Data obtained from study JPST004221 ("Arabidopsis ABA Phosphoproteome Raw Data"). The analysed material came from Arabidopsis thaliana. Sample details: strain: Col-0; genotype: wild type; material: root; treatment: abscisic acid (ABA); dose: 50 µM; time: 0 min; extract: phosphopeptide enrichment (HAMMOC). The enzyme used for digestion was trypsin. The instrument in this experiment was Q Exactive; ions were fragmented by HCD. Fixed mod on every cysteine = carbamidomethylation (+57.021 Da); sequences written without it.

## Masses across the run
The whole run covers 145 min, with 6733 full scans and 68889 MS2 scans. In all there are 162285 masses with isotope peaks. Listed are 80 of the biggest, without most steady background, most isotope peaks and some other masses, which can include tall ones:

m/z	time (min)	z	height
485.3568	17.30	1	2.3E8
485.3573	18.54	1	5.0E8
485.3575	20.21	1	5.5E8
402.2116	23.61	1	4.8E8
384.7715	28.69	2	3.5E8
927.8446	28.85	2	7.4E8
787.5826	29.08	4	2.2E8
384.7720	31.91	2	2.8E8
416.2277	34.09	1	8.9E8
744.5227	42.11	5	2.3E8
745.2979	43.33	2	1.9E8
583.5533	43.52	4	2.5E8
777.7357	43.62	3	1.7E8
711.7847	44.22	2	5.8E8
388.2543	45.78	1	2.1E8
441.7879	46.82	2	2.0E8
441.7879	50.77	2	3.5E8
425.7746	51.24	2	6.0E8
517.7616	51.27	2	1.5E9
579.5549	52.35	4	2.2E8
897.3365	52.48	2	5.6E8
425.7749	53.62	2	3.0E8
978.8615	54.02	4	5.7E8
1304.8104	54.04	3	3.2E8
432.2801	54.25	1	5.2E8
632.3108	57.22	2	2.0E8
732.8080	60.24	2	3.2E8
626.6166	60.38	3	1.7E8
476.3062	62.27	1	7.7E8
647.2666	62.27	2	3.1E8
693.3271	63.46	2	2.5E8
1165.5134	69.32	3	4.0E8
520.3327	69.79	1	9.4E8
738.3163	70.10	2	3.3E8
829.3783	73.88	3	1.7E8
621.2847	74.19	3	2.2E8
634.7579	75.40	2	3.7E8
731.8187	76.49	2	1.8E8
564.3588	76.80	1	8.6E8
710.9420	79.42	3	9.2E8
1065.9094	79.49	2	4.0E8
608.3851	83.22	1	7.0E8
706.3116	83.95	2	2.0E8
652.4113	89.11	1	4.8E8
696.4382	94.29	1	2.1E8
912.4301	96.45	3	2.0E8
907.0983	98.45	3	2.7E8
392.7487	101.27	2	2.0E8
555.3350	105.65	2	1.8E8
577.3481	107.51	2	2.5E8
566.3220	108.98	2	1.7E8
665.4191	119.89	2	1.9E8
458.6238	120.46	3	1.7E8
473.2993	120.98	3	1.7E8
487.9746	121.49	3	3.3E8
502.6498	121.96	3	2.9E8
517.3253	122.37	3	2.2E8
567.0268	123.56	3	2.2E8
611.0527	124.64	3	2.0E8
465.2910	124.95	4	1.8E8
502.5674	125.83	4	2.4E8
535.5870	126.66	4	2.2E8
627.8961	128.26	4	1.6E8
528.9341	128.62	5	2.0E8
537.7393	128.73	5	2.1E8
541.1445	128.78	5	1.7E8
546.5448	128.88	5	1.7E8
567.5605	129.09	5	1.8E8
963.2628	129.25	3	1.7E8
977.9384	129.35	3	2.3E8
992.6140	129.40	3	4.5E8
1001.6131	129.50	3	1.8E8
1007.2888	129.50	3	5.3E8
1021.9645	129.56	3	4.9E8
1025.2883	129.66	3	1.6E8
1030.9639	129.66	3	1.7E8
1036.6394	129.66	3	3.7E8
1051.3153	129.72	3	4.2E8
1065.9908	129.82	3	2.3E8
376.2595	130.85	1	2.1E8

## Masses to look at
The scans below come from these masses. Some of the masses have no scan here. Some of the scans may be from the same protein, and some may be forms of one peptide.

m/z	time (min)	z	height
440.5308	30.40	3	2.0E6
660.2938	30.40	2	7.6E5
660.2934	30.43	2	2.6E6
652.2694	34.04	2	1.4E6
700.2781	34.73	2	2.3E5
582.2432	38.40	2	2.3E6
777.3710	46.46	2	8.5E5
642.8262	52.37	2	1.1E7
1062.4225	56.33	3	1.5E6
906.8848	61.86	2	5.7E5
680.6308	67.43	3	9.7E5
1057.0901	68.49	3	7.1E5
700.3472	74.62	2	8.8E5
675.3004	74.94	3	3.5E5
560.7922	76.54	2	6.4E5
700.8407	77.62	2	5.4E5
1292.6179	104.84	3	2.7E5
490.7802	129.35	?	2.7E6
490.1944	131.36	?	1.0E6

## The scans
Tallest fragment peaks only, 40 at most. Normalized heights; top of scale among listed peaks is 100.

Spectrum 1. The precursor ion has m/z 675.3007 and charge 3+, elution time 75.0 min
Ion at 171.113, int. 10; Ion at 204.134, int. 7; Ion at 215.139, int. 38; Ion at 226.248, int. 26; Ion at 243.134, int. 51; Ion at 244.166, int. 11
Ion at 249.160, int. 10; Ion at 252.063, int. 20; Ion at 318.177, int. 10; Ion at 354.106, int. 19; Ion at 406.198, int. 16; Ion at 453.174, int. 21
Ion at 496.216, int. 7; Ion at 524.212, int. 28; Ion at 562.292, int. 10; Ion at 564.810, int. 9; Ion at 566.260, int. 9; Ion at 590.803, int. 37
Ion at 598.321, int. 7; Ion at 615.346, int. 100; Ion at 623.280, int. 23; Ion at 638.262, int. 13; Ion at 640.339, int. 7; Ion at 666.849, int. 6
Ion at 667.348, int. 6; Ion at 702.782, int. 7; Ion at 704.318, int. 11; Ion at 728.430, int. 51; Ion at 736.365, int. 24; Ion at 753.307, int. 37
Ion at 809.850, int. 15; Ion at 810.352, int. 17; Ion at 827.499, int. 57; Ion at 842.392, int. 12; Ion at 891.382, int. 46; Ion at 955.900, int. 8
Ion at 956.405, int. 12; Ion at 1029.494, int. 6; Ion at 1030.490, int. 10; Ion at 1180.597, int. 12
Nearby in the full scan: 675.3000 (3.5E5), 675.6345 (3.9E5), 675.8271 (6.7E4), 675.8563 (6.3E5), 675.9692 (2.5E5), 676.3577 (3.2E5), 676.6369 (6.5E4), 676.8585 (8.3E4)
Peak annotations: y2 +PK (244.166); y12²⁺ (638.262); y13²⁺ +E (702.782); y14²⁺ +T (753.307); y15²⁺ +I (809.850); y16²⁺ +Y (891.382); y17²⁺ +E (955.900); b2 +IE (243.134); b3 +Y (406.198); y14-H3PO4²⁺ (704.318); y16-H3PO4²⁺ (842.392); a2 (215.139); y15²⁺ 13C (810.352); y17²⁺ 13C (956.405)
Peptide: IEYITEFGGGSGDMRS(+79.97)PK
Certainty: medium, 70%
Runners-up: IEYITEFGGGS(+79.97)GDMRSPK - very low, 20%
The site of the modification is ambiguous.
From: Suppressor of white apricot N-terminal domain-containing protein (C24_LOCUS20443, A0A5S9XZL2)

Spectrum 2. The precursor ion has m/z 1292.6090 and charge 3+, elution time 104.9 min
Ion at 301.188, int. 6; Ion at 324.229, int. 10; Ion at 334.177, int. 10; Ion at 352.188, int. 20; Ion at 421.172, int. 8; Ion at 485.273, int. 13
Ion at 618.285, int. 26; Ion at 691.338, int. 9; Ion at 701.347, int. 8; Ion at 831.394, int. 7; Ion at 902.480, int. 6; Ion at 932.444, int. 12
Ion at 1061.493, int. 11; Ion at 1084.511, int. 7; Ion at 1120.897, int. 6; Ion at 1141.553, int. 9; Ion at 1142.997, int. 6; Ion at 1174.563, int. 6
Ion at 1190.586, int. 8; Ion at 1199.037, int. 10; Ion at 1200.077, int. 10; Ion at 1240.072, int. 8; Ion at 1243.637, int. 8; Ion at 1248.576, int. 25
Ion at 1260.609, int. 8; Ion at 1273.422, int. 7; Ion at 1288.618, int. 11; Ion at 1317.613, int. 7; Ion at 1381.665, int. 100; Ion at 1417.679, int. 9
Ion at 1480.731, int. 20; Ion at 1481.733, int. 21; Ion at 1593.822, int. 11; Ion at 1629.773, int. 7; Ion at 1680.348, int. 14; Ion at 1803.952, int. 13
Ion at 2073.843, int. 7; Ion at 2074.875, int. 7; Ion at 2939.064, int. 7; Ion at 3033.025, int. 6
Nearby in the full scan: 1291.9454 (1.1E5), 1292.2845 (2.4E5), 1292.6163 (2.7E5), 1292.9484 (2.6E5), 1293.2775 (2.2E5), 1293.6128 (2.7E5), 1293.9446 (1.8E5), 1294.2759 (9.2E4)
Peak annotations: y6 (618.285); y8 +NV (831.394); y9 +T (932.444); y10 +E (1061.493); y11 +L (1174.563); y12 +N (1288.618); b8 (701.347); b13 (1243.637)
Peptide: GLSDSAAVNN(+0.98)TLVNLDEASGGETEIQNLETNVGGENNK isolated at M+1
Certainty: very low, 25%
Runners-up: GLSDSAAVN(+0.98)NTLVNLDEASGGETEIQNLETNVGGENNK isolated at M+1 - very low, 20%; GLSDSAAVNNTLVNLDEASGGETEIQ(+0.98)NLETNVGGENNK isolated at M+1 - very low, 5%; other - low, 50%
From: PB1 domain-containing protein (At3g18230, A0A654F9N1), if the peptide is right

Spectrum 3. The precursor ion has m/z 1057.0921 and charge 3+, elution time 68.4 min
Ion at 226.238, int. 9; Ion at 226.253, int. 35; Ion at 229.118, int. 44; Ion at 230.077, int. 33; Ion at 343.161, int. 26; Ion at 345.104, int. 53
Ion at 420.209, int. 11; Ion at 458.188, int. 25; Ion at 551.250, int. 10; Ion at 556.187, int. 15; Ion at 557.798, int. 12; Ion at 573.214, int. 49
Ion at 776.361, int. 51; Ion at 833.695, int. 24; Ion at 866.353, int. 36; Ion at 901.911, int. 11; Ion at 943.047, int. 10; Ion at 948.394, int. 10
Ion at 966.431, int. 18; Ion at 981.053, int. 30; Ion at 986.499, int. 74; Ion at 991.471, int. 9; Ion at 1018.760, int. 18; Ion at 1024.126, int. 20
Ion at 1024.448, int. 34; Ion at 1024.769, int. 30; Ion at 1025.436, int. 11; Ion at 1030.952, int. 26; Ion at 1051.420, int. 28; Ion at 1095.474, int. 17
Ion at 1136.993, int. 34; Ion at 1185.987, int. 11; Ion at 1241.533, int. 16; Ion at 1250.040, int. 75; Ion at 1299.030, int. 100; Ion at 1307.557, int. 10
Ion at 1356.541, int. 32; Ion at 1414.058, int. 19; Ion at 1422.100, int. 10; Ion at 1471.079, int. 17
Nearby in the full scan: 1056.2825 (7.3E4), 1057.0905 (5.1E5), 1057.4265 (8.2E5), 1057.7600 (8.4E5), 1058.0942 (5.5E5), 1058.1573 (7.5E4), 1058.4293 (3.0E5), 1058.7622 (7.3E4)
Peak annotations: y4 (420.209); y5 +M (551.250); y7 +PQ (776.361); y9 +PL (986.499); y10²⁺ +K (557.798); y16²⁺ (901.911); y17²⁺ +E (966.431); y18²⁺ +E (1030.952); y19²⁺ +E (1095.474); y20²⁺ +T(+79.97) (1185.987); y22²⁺ +PE (1299.030); y23²⁺ +D (1356.541); y24²⁺ +D (1414.058); y25²⁺ +N (1471.079); y25³⁺ (981.053); b2 +DI (229.118); b3 +N (343.161); b4 +D (458.188); b5 +D (573.214); y20-H3PO4²⁺ (1136.993); y22-H3PO4²⁺ (1250.040); y23-H3PO4²⁺ (1307.557); y25-H3PO4²⁺ (1422.100); b5-NH3 (556.187); precursor-NH3³⁺ (1051.420); internal-ND (230.077); internal-NDD (345.104)
Peptide: DINDDPET(+79.97)EEEDEEDEAKPLPQMGESK
Certainty: high, 99%
From: Cellulose synthase-like protein D5 (CSLD5, Q9SRW9)

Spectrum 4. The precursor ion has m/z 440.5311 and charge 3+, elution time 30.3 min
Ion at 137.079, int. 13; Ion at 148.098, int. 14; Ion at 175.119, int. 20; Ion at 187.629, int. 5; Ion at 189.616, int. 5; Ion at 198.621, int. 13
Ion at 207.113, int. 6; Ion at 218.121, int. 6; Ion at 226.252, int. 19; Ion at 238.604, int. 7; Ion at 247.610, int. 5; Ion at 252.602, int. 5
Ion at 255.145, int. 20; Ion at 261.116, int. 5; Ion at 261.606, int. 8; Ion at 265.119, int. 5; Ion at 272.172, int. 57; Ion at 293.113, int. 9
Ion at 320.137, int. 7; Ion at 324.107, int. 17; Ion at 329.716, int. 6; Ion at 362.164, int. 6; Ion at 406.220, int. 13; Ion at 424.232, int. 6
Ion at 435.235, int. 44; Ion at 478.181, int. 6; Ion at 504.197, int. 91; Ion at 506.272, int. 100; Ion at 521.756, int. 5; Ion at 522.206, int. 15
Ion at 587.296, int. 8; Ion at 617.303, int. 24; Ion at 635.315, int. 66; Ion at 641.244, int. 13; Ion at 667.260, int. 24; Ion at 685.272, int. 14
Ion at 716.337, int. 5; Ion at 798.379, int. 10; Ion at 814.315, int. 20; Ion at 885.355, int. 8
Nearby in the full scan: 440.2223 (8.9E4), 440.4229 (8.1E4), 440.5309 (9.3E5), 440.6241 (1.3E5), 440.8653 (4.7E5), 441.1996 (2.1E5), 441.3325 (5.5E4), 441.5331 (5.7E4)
Peak annotations: y1 +R (175.119); y2 +P (272.172); y3 +Y (435.235); y3²⁺ (218.121); y4 +A (506.272); y5 +E (635.315); y6 +Y (798.379); b2 +RS(+79.97) (324.107); b4 +PT (522.206); b4²⁺ (261.606); b5 +Y (685.272); b6 +E (814.315); b7 +A (885.355); y2-NH3 (255.145); y5-H2O (617.303); b4-H3PO4 (424.232); b4-H2O (504.197); b4-H2O²⁺ (252.602); b5-H3PO4 (587.296); b5-H2O (667.260); b6-H3PO4 (716.337); internal-TY (265.119); internal-YE (293.113)
Peptide: RS(+79.97)PTYEAYPR
Certainty: high, 99%
From: Suppressor of white apricot N-terminal domain-containing protein (C24_LOCUS20443, A0A5S9XZL2)

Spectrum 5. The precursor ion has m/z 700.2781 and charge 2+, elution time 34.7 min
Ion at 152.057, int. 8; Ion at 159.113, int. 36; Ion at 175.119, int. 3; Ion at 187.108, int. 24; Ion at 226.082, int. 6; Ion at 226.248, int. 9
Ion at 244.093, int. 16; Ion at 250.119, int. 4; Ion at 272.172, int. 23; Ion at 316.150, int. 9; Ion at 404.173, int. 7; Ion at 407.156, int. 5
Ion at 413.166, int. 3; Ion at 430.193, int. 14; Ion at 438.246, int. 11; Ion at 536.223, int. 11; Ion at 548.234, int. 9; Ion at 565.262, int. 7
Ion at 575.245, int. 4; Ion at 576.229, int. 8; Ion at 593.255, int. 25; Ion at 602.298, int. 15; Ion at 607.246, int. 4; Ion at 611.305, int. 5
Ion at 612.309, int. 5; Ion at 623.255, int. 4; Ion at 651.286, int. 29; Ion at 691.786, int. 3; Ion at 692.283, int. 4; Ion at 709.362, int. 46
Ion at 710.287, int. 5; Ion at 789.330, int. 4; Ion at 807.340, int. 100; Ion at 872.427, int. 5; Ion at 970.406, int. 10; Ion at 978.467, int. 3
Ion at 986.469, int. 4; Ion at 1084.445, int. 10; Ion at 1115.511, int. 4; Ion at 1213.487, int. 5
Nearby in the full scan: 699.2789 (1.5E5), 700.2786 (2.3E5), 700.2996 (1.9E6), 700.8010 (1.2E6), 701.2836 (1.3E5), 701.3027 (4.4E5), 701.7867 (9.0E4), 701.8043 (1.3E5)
Peak annotations: y1 +R (175.119); y2 +P (272.172); y8-H3PO4 (978.467); precursor-H3PO4²⁺ (651.286)
Peptide: RS(+79.97)PT(+79.97)YEAYPR
Certainty: medium, 65%
Runners-up: RS(+79.97)PTYEAY(+79.97)PR - very low, 10%; RS(+79.97)PTY(+79.97)EAYPR - very low, 5%; other - very low, 20%
The site of the modification is ambiguous.
From: Suppressor of white apricot N-terminal domain-containing protein (C24_LOCUS20443, A0A5S9XZL2), if the peptide is right

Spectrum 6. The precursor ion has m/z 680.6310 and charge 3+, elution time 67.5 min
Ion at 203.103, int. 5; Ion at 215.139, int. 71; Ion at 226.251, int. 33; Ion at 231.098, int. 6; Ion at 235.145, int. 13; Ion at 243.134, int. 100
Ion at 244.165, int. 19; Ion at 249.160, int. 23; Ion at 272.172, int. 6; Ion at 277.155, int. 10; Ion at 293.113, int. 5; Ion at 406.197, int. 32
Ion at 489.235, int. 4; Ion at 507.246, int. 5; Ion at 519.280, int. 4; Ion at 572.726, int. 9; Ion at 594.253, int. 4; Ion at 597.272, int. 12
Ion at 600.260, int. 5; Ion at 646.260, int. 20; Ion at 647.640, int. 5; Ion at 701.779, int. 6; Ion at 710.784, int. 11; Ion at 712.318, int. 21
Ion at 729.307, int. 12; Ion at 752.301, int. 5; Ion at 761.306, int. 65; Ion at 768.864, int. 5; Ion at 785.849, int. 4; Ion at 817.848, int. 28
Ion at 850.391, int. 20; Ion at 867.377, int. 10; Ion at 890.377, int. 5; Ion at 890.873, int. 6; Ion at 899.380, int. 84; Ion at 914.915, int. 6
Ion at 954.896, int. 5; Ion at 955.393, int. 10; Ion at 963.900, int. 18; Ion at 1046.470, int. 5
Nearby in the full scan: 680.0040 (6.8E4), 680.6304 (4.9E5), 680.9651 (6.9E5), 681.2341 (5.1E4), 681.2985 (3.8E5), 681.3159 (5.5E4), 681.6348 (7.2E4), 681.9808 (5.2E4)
Peak annotations: y2 +PK (244.165); y11²⁺ (572.726); y12²⁺ +F (646.260); y13²⁺ +E (710.784); y14²⁺ +T (761.306); y15²⁺ +I (817.848); y16²⁺ +Y (899.380); y17²⁺ +E (963.900); b2 +IE (243.134); b3 +Y (406.197); b4 +I (519.280); y4-H3PO4²⁺ (235.145); y11-H3PO4 (1046.470); y12-H3PO4²⁺ (597.272); y13-H2O²⁺ (701.779); y14-H3PO4²⁺ (712.318); y14-CH4SO²⁺ (729.307); y14-H2O²⁺ (752.301); y15-H3PO4²⁺ (768.864); y15-CH4SO²⁺ (785.849); y16-H3PO4²⁺ (850.391); y16-CH4SO²⁺ (867.377); y16-H2O²⁺ (890.377); y16-NH3²⁺ (890.873); y17-H3PO4²⁺ (914.915); y17-H2O²⁺ (954.896); y17-NH3²⁺ (955.393); a2 (215.139); internal-TE-CO (203.103); internal-TE (231.098); internal-YI-CO (249.160); internal-YI (277.155); internal-EY (293.113); internal-EYIT (507.246)
Peptide: IEYITEFGGGSGDM(+15.99)RS(+79.97)PK
Certainty: fairly high, 90%
Runners-up: IEYITEFGGGS(+79.97)GDM(+15.99)RSPK - very low, 10%
The site of the modification is ambiguous.
From: Suppressor of white apricot N-terminal domain-containing protein (C24_LOCUS20443, A0A5S9XZL2)

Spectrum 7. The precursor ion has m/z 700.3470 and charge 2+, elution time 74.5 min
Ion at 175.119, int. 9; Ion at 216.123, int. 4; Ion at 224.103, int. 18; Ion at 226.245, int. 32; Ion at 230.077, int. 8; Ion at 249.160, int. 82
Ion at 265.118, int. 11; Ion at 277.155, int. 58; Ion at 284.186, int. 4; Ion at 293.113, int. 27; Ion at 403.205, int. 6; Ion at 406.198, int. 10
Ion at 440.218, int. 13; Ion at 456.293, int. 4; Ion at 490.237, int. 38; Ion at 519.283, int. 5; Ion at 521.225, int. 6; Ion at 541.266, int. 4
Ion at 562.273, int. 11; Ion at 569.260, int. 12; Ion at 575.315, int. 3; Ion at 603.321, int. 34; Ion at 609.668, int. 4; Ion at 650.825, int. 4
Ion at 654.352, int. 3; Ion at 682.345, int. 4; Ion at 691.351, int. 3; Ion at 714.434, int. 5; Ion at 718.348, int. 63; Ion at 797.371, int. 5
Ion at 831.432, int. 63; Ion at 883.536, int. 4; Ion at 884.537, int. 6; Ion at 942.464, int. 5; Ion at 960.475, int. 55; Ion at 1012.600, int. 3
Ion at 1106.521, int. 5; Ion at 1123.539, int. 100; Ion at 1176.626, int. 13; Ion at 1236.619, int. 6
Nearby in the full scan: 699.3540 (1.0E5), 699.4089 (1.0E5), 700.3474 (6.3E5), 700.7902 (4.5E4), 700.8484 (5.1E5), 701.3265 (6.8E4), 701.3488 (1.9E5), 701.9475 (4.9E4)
Peak annotations: y1 +R (175.119); y3 +NN (403.205); y4 +S (490.237); y5 +I (603.321); y6 +D (718.348); y7 +L (831.432); y8 +E (960.475); y9 +Y (1123.539); y9²⁺ (562.273); y10 +L (1236.619); b2 +YL (277.155); b3 +Y (440.218); b4 +E (569.260); b5 +L (682.345); b6 +D (797.371); y8-H2O (942.464); y9-NH3 (1106.521); a2 (249.160); a4 (541.266); a5 (654.352); internal-YE-CO (265.118); internal-YE (293.113); internal-LYE (406.198); internal-LYEL (519.283); internal-YELD (521.225)
Peptide: YLYELDISNNR
Certainty: high, 99%
From: Uncharacterized protein At4g06744 (At4g06744, Q8W3M4)

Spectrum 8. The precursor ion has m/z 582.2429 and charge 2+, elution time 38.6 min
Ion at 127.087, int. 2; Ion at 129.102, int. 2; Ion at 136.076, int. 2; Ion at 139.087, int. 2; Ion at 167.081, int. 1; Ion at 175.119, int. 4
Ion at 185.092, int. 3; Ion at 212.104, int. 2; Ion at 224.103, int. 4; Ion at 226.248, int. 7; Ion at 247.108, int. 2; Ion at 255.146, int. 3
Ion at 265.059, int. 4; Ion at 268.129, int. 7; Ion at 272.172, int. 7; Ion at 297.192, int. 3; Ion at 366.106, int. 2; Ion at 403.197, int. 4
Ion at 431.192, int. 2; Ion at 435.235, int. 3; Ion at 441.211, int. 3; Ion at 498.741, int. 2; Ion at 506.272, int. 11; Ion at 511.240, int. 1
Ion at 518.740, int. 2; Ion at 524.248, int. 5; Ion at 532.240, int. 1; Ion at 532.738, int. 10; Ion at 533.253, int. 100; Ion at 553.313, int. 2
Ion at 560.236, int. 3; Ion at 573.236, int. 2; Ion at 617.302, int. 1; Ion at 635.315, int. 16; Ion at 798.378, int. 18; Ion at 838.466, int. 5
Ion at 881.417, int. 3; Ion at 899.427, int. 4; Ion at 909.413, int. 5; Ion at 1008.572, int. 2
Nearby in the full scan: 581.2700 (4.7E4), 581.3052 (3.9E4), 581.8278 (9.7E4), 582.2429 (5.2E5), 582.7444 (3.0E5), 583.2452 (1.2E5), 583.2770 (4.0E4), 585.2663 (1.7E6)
Relative to scan 4, the neutral mass is about 156.10 Da lighter. Recurring here: that scan's y1, y2, y3, y4, y5 and y6. Shifted by that mass: that scan's b4 to 366.106 (b3 here).
Peak annotations: y1 +R (175.119); y2 +P (272.172); y3 +Y (435.235); y4 +A (506.272); y5 +E (635.315); y6 +Y (798.378); y7 +T (899.427); y8²⁺ +P (498.741); b2 +S(+79.97)P (265.059); b3 +T (366.106); y2-NH3 (255.146); y5-H2O (617.302); y7-H2O (881.417); y7-H2O²⁺ (441.211); b2-H3PO4 (167.081); b3-H3PO4 (268.129); b4-H3PO4 (431.192); b5-H3PO4 (560.236); precursor-H3PO4²⁺ (533.253); precursor-H2O²⁺ (573.236); immonium Y (136.076)
Peptide: S(+79.97)PTYEAYPR
Certainty: high, 99%
From: Suppressor of white apricot N-terminal domain-containing protein (C24_LOCUS20443, A0A5S9XZL2)

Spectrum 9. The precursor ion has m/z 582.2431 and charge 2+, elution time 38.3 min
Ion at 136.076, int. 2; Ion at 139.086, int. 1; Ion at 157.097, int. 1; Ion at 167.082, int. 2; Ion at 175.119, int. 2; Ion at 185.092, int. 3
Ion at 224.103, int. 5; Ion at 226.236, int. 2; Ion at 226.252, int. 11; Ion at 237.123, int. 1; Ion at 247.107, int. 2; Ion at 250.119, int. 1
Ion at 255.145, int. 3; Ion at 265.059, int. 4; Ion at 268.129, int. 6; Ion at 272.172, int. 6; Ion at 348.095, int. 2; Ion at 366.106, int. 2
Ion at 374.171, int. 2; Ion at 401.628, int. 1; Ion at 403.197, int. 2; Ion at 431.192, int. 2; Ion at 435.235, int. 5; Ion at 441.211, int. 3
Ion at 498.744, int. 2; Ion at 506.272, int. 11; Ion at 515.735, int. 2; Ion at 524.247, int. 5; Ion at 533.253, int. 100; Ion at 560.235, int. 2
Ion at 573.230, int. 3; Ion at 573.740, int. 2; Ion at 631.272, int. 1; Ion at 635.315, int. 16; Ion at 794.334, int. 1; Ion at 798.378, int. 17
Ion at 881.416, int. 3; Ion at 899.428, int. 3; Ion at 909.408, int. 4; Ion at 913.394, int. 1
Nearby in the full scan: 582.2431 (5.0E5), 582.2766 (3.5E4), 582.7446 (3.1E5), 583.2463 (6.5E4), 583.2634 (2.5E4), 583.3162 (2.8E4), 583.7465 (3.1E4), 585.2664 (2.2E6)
The same precursor as scan 8 and at about the same time. The peaks in common include scan 8's y1, y2, y3, y4, y5, y6, y7 and y8²⁺.
Peak annotations: y1 +R (175.119); y2 +P (272.172); y3 +Y (435.235); y4 +A (506.272); y5 +E (635.315); y6 +Y (798.378); y7 +T (899.428); y8²⁺ +P (498.744); b2 +S(+79.97)P (265.059); b3 +T (366.106); y2-NH3 (255.145); y7-H2O (881.416); y7-H2O²⁺ (441.211); b2-H3PO4 (167.082); b3-H3PO4 (268.129); b3-H2O (348.095); b4-H3PO4 (431.192); b5-H3PO4 (560.235); b6-H3PO4 (631.272); b7-H3PO4 (794.334); precursor-H3PO4²⁺ (533.253); immonium Y (136.076)
Peptide: S(+79.97)PTYEAYPR
Certainty: high, 99%
From: Suppressor of white apricot N-terminal domain-containing protein (C24_LOCUS20443, A0A5S9XZL2)

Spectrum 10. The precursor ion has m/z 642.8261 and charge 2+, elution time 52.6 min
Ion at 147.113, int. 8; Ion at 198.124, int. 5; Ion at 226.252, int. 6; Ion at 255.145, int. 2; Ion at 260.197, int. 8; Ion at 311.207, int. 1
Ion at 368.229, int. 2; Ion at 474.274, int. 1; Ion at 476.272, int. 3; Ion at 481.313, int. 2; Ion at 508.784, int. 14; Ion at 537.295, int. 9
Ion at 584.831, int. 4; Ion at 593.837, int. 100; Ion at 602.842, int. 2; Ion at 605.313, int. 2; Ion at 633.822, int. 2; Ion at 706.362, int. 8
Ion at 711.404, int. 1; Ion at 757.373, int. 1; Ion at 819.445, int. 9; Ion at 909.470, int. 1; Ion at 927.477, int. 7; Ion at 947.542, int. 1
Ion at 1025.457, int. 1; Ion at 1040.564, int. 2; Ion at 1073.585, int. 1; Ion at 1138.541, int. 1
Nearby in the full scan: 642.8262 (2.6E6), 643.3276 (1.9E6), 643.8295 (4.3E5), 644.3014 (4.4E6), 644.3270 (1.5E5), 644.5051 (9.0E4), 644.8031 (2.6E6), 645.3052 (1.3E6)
Peak annotations: y1 +K (147.113); y2 +I (260.197); y4 +SE (476.272); y5 +E (605.313); y6 +T (706.362); y7 +L (819.445); y8 +K (947.542); y8²⁺ (474.274); b9 (1025.457); b10 +I (1138.541); y9-H3PO4²⁺ (508.784); y10-H3PO4 (1073.585); y10-H3PO4²⁺ (537.295); b4-H3PO4 (368.229); b5-H3PO4 (481.313); b7-H3PO4 (711.404); b9-H3PO4 (927.477); b10-H3PO4 (1040.564); precursor-H3PO4²⁺ (593.837); precursor-H2O²⁺ (633.822)
Peptide: LGS(+79.97)KLTESEIK
Certainty: high, 99%
From: Calcium-dependent protein kinase 29 (CPK29, Q8RWL2)

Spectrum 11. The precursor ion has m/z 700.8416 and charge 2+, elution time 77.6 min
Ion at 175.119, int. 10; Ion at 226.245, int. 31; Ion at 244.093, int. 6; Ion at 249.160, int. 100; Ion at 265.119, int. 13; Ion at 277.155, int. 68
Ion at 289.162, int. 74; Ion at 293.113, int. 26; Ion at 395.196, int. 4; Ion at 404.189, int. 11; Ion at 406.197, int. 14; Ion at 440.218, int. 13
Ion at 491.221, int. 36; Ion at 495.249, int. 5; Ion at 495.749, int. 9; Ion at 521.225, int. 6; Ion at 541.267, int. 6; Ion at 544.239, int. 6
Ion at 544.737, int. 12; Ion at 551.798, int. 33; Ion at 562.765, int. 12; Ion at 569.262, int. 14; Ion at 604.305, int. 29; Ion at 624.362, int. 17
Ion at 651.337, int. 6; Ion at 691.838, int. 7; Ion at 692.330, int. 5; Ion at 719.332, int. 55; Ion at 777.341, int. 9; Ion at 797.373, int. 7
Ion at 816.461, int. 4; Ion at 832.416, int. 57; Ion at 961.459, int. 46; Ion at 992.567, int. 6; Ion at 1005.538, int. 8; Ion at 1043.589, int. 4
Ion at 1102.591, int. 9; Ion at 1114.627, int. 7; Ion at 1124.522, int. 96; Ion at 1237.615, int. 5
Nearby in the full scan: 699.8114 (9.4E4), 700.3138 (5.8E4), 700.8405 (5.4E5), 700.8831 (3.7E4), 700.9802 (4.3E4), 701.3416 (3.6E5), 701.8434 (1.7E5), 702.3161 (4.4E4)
Relative to scan 7, this peptide measures about 0.99 Da heavier. Shared peaks include that scan's b2, b3, b4, b6 and y1. Shifted by that mass: that scan's y3 to 404.189, y4 to 491.221, y5 to 604.305, y6 to 719.332, y7 to 832.416.
Peak annotations: y1 +R (175.119); y2 +N (289.162); y3 +N(+0.98) (404.189); y4 +S (491.221); y5 +I (604.305); y6 +D (719.332); y7 +L (832.416); y8 +E (961.459); y9 +Y (1124.522); y9²⁺ (562.765); y10 +L (1237.615); b2 +YL (277.155); b3 +Y (440.218); b4 +E (569.262); b6 +LD (797.373); a2 (249.160); a4 (541.267); precursor-H2O²⁺ (691.838); precursor-NH3²⁺ (692.330); internal-YE-CO (265.119); internal-YE (293.113); internal-LYE (406.197); internal-YELD (521.225)
Peptide: YLYELDISN(+0.98)NR
Certainty: fairly high, 95%
From: Uncharacterized protein At4g06744 (At4g06744, Q8W3M4)

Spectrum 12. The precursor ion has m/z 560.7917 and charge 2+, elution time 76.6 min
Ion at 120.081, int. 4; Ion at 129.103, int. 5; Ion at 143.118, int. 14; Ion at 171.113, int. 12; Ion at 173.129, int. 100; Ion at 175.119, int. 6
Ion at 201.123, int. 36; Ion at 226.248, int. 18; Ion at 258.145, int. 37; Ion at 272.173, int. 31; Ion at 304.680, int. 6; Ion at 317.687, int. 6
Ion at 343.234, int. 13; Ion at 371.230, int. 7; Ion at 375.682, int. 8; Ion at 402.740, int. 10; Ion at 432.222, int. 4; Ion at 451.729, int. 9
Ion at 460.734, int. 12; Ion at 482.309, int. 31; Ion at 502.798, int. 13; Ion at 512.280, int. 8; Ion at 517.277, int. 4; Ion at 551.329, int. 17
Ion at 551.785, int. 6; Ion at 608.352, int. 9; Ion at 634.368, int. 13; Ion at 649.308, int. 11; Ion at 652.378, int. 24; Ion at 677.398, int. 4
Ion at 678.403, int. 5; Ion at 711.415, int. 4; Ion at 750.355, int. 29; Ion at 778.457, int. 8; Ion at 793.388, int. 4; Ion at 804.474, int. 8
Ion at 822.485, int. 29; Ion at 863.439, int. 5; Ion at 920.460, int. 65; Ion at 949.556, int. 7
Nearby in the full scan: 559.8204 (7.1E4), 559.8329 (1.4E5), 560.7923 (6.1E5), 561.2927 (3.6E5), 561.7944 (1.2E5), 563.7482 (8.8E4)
Peak annotations: y1 +R (175.119); y2 +P (272.173); y4 +PI (482.309); y5 +S(+79.97) (649.308); y6 +T (750.355); y6²⁺ (375.682); y7 +L (863.439); y7²⁺ (432.222); y8 +G (920.460); y8²⁺ (460.734); y9²⁺ +L (517.277); b2 +SL (201.123); b3 +G (258.145); b4 +L (371.230); y5-H3PO4 (551.329); y6-H3PO4 (652.378); y8-H3PO4 (822.485); y8-H2O²⁺ (451.729); a2 (173.129); a4 (343.234); precursor-H2O²⁺ (551.785); internal-LG-CO (143.118); internal-LG (171.113)
Peptide: SLGLTS(+79.97)PIPR
Certainty: high, 99%
From: Cellulose synthase-like protein D5 (CSLD5, Q9SRW9)

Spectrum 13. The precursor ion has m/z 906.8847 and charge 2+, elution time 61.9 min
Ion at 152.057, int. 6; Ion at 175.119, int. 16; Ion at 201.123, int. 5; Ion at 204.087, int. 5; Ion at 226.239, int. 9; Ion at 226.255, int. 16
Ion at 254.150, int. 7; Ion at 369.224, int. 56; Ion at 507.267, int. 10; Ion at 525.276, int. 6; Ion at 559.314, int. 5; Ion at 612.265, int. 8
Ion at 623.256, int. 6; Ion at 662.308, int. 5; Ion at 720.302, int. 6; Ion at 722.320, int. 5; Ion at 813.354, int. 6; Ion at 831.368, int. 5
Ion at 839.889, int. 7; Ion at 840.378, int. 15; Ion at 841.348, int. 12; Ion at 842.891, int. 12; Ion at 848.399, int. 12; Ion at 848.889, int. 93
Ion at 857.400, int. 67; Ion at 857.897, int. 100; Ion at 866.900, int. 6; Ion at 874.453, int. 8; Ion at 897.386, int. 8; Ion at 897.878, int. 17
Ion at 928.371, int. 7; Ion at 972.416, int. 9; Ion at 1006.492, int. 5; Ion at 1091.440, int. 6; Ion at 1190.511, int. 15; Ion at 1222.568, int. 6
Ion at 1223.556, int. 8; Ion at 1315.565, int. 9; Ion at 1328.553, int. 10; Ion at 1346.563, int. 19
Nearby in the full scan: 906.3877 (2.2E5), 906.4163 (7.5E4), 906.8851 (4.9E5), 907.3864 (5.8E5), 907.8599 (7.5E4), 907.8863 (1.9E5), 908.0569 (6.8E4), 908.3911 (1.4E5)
Peak annotations: y1 +R (175.119); y3 +PP (369.224); y5 +SS(+79.97) (623.256); y6 +V (722.320); y8 +SY (972.416); y10²⁺ +NH (612.265); y12²⁺ +TD (720.302); b7 (841.348); b8 +S (928.371); b9 +Y (1091.440); b10 +V (1190.511); y5-H3PO4 (525.276); b12-H3PO4 (1346.563); a7 (813.354); precursor-H3PO4²⁺ (857.897); precursor-H2O²⁺ (897.878); internal-VT (201.123)
Peptide: (-17.03)-QYVTDNHSYVSS(+79.97)PPR
Certainty: fairly high, 95%
From: E3 ubiquitin-protein ligase DA2 (DA2, Q93YV5)

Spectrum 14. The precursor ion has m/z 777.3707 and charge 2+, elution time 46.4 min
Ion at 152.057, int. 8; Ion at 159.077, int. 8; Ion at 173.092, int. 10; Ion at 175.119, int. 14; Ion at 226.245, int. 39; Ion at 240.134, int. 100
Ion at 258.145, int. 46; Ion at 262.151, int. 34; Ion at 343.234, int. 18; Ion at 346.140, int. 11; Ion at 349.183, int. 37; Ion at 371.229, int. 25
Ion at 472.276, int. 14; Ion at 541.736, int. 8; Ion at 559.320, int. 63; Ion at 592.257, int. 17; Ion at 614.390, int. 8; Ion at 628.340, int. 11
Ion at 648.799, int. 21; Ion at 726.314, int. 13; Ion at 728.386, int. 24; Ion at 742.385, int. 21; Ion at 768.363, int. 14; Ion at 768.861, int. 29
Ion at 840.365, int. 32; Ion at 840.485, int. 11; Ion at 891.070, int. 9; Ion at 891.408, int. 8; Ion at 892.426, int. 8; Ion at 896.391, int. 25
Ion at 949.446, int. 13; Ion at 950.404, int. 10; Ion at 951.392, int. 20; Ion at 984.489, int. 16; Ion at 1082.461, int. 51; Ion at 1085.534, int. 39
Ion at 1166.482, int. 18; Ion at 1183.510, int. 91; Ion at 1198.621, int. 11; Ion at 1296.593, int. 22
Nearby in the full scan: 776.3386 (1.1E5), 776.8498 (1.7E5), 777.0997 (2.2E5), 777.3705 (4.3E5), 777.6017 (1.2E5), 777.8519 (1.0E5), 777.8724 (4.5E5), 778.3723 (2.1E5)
Peak annotations: y1 +R (175.119); y2 +S (262.151); y3 +S (349.183); y5 +PL (559.320); y6 +S(+79.97) (726.314); y7 +N (840.365); y9 +NQ (1082.461); y9²⁺ (541.736); y10 +T (1183.510); y10²⁺ (592.257); y11 +I (1296.593); y11²⁺ (648.799); b2 +AS (159.077); b3 +V (258.145); b4 +I (371.229); b5 +T (472.276); y6-H3PO4 (628.340); y7-H3PO4 (742.385); y8-H2O (950.404); y8-NH3 (951.392); y9-H3PO4 (984.489); y10-H3PO4 (1085.534); y10-NH3 (1166.482); y11-H3PO4 (1198.621); b3-H2O (240.134); a4 (343.234); precursor-H3PO4²⁺ (728.386); precursor-H2O²⁺ (768.363); precursor-NH3²⁺ (768.861)
Peptide: ASVITNQNS(+79.97)PLSSR
Certainty: high, 99%
From: Cellulose synthase-like protein D5 (CSLD5, Q9SRW9)

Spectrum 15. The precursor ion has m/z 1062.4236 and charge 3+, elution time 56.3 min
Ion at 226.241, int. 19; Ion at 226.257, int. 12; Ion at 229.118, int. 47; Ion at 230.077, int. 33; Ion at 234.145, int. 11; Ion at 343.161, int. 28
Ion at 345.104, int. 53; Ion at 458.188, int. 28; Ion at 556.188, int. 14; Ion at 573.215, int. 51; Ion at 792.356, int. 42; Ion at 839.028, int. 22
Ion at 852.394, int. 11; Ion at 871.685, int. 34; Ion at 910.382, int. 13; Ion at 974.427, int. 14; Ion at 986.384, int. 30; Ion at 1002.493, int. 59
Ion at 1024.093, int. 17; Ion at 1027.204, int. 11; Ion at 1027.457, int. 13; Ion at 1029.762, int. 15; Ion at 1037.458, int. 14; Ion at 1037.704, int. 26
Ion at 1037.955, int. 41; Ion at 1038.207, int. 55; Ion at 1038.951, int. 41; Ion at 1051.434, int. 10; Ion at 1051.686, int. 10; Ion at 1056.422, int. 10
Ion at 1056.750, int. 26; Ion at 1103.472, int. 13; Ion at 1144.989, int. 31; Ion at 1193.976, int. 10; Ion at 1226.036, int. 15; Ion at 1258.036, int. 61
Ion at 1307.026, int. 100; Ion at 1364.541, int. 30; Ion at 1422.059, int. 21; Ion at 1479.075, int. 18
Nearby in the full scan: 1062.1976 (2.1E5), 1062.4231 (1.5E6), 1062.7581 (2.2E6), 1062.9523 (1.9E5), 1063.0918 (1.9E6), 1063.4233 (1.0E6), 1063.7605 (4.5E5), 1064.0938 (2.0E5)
Relative to scan 3, this peptide measures about 15.99 Da heavier. Recurring here: that scan's b2, b3, b4 and b5. Shifted by that mass, divided by the ion's charge: scan 3's y7 to 792.356, y9 to 1002.493, y17²⁺ to 974.427, y18²⁺ to 1038.951, y19²⁺ to 1103.472.
Peak annotations: y2 +SK (234.145); y7 (792.356); y9 +PL (1002.493); y15²⁺ (852.394); y17²⁺ +ED (974.427); y18²⁺ +E (1038.951); y19²⁺ +E (1103.472); y20²⁺ +T(+79.97) (1193.976); y22²⁺ +PE (1307.026); y23²⁺ +D (1364.541); y24²⁺ +D (1422.059); y25²⁺ +N (1479.075); y25³⁺ (986.384); b2 +DI (229.118); b3 +N (343.161); b4 +D (458.188); b5 +D (573.215); y20-H3PO4²⁺ (1144.989); y22-H3PO4²⁺ (1258.036); b5-NH3 (556.188); precursor-H3PO4³⁺ (1029.762); precursor-H2O³⁺ (1056.422); precursor-NH3³⁺ (1056.750); internal-ND (230.077); internal-NDD (345.104)
Peptide: DINDDPET(+79.97)EEEDEEDEAKPLPQM(+15.99)GESK
Certainty: fairly high, 90%
From: Cellulose synthase-like protein D5 (CSLD5, Q9SRW9)

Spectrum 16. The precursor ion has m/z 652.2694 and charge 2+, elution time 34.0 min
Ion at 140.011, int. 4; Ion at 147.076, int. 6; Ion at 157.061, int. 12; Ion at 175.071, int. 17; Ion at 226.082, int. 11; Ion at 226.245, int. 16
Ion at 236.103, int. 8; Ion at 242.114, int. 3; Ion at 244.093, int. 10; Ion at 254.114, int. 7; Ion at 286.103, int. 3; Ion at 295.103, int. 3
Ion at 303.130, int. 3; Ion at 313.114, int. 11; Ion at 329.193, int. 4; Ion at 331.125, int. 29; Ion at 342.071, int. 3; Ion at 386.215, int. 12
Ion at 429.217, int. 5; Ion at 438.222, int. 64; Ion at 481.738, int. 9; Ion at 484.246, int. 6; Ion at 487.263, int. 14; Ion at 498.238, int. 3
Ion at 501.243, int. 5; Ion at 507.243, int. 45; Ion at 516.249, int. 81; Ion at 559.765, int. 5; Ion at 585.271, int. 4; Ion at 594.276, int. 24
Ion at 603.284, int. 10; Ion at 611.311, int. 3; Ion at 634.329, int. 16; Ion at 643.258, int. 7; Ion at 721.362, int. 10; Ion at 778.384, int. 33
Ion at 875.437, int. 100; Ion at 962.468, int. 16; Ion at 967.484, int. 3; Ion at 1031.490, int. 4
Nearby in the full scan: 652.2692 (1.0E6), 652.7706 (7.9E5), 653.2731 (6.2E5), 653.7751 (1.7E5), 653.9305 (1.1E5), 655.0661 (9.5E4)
Peak annotations: y3 +GPR (329.193); y4 +G (386.215); y5 +T (487.263); y6 +F (634.329); y7 +S (721.362); y8 +G (778.384); y9 +P (875.437); y9²⁺ (438.222); y10 +S (962.468); y10²⁺ (481.738); b2 +SS (175.071); b3 +S(+79.97) (342.071); y9-H2O²⁺ (429.217); y11-H3PO4 (1031.490); y11-H3PO4²⁺ (516.249); y12-H3PO4²⁺ (559.765); b2-H2O (157.061); b3-H3PO4 (244.093); b4-H3PO4 (331.125); a2 (147.076); precursor-H3PO4²⁺ (603.284); precursor-H2O²⁺ (643.258); internal-SPG (242.114)
Peptide: SSS(+79.97)SPGSFTGGPR
Certainty: high, 98%
From: At1g56020 (T6H22.18, Q9SGT0)

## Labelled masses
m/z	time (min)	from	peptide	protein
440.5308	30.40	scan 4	RS(+79.97)PTYEAYPR	Suppressor of white apricot N-terminal domain-containing protein (A0A5S9XZL2)
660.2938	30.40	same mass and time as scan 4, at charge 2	RS(+79.97)PTYEAYPR	Suppressor of white apricot N-terminal domain-containing protein (A0A5S9XZL2)
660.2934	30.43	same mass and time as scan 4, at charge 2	RS(+79.97)PTYEAYPR	Suppressor of white apricot N-terminal domain-containing protein (A0A5S9XZL2)
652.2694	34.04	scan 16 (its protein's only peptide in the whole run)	SSS(+79.97)SPGSFTGGPR	T6H22.18 (rests on one peptide)
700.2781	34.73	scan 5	RS(+79.97)PT(+79.97)YEAYPR (uncertain)	Suppressor of white apricot N-terminal domain-containing protein (A0A5S9XZL2), if the peptide is right
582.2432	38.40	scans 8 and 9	S(+79.97)PTYEAYPR	Suppressor of white apricot N-terminal domain-containing protein (A0A5S9XZL2)
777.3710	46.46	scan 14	ASVITNQNS(+79.97)PLSSR	CSLD5
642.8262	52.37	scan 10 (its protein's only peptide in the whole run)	LGS(+79.97)KLTESEIK	CPK29 (rests on one peptide)
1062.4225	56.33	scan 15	DINDDPET(+79.97)EEEDEEDEAKPLPQM(+15.99)GESK	CSLD5
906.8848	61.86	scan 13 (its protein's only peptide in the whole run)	(-17.03)-QYVTDNHSYVSS(+79.97)PPR	DA2 (rests on one peptide)
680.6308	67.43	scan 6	IEYITEFGGGSGDM(+15.99)RS(+79.97)PK (site uncertain)	Suppressor of white apricot N-terminal domain-containing protein (A0A5S9XZL2)
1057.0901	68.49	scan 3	DINDDPET(+79.97)EEEDEEDEAKPLPQMGESK	CSLD5
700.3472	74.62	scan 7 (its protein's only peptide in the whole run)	YLYELDISNNR	At4g06744 (rests on one peptide)
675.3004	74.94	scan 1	IEYITEFGGGSGDMRS(+79.97)PK (site uncertain)	Suppressor of white apricot N-terminal domain-containing protein (A0A5S9XZL2)
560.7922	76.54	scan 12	SLGLTS(+79.97)PIPR	CSLD5
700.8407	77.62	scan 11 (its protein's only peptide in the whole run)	YLYELDISN(+0.98)NR	At4g06744 (rests on one peptide)
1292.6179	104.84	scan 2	GLSDSAAVNN(+0.98)TLVNLDEASGGETEIQNLETNVGGENNK isolated at M+1 (only a guess)	PB1 domain-containing protein (A0A654F9N1), if the peptide is right
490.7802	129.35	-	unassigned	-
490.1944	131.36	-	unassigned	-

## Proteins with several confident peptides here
- Scans 1, 4, 6, 8 and 9: 3 peptides of Suppressor of white apricot N-terminal domain-containing protein (C24_LOCUS20443, A0A5S9XZL2). These scans cover residues 293-302 and 335-352 of its 558 residues. Scan 5 may belong here too.
- Scans 3, 12, 14 and 15: 3 peptides of Cellulose synthase-like protein D5 (CSLD5, Q9SRW9). These scans cover residues 27-50 and 207-233 of its 1181 residues.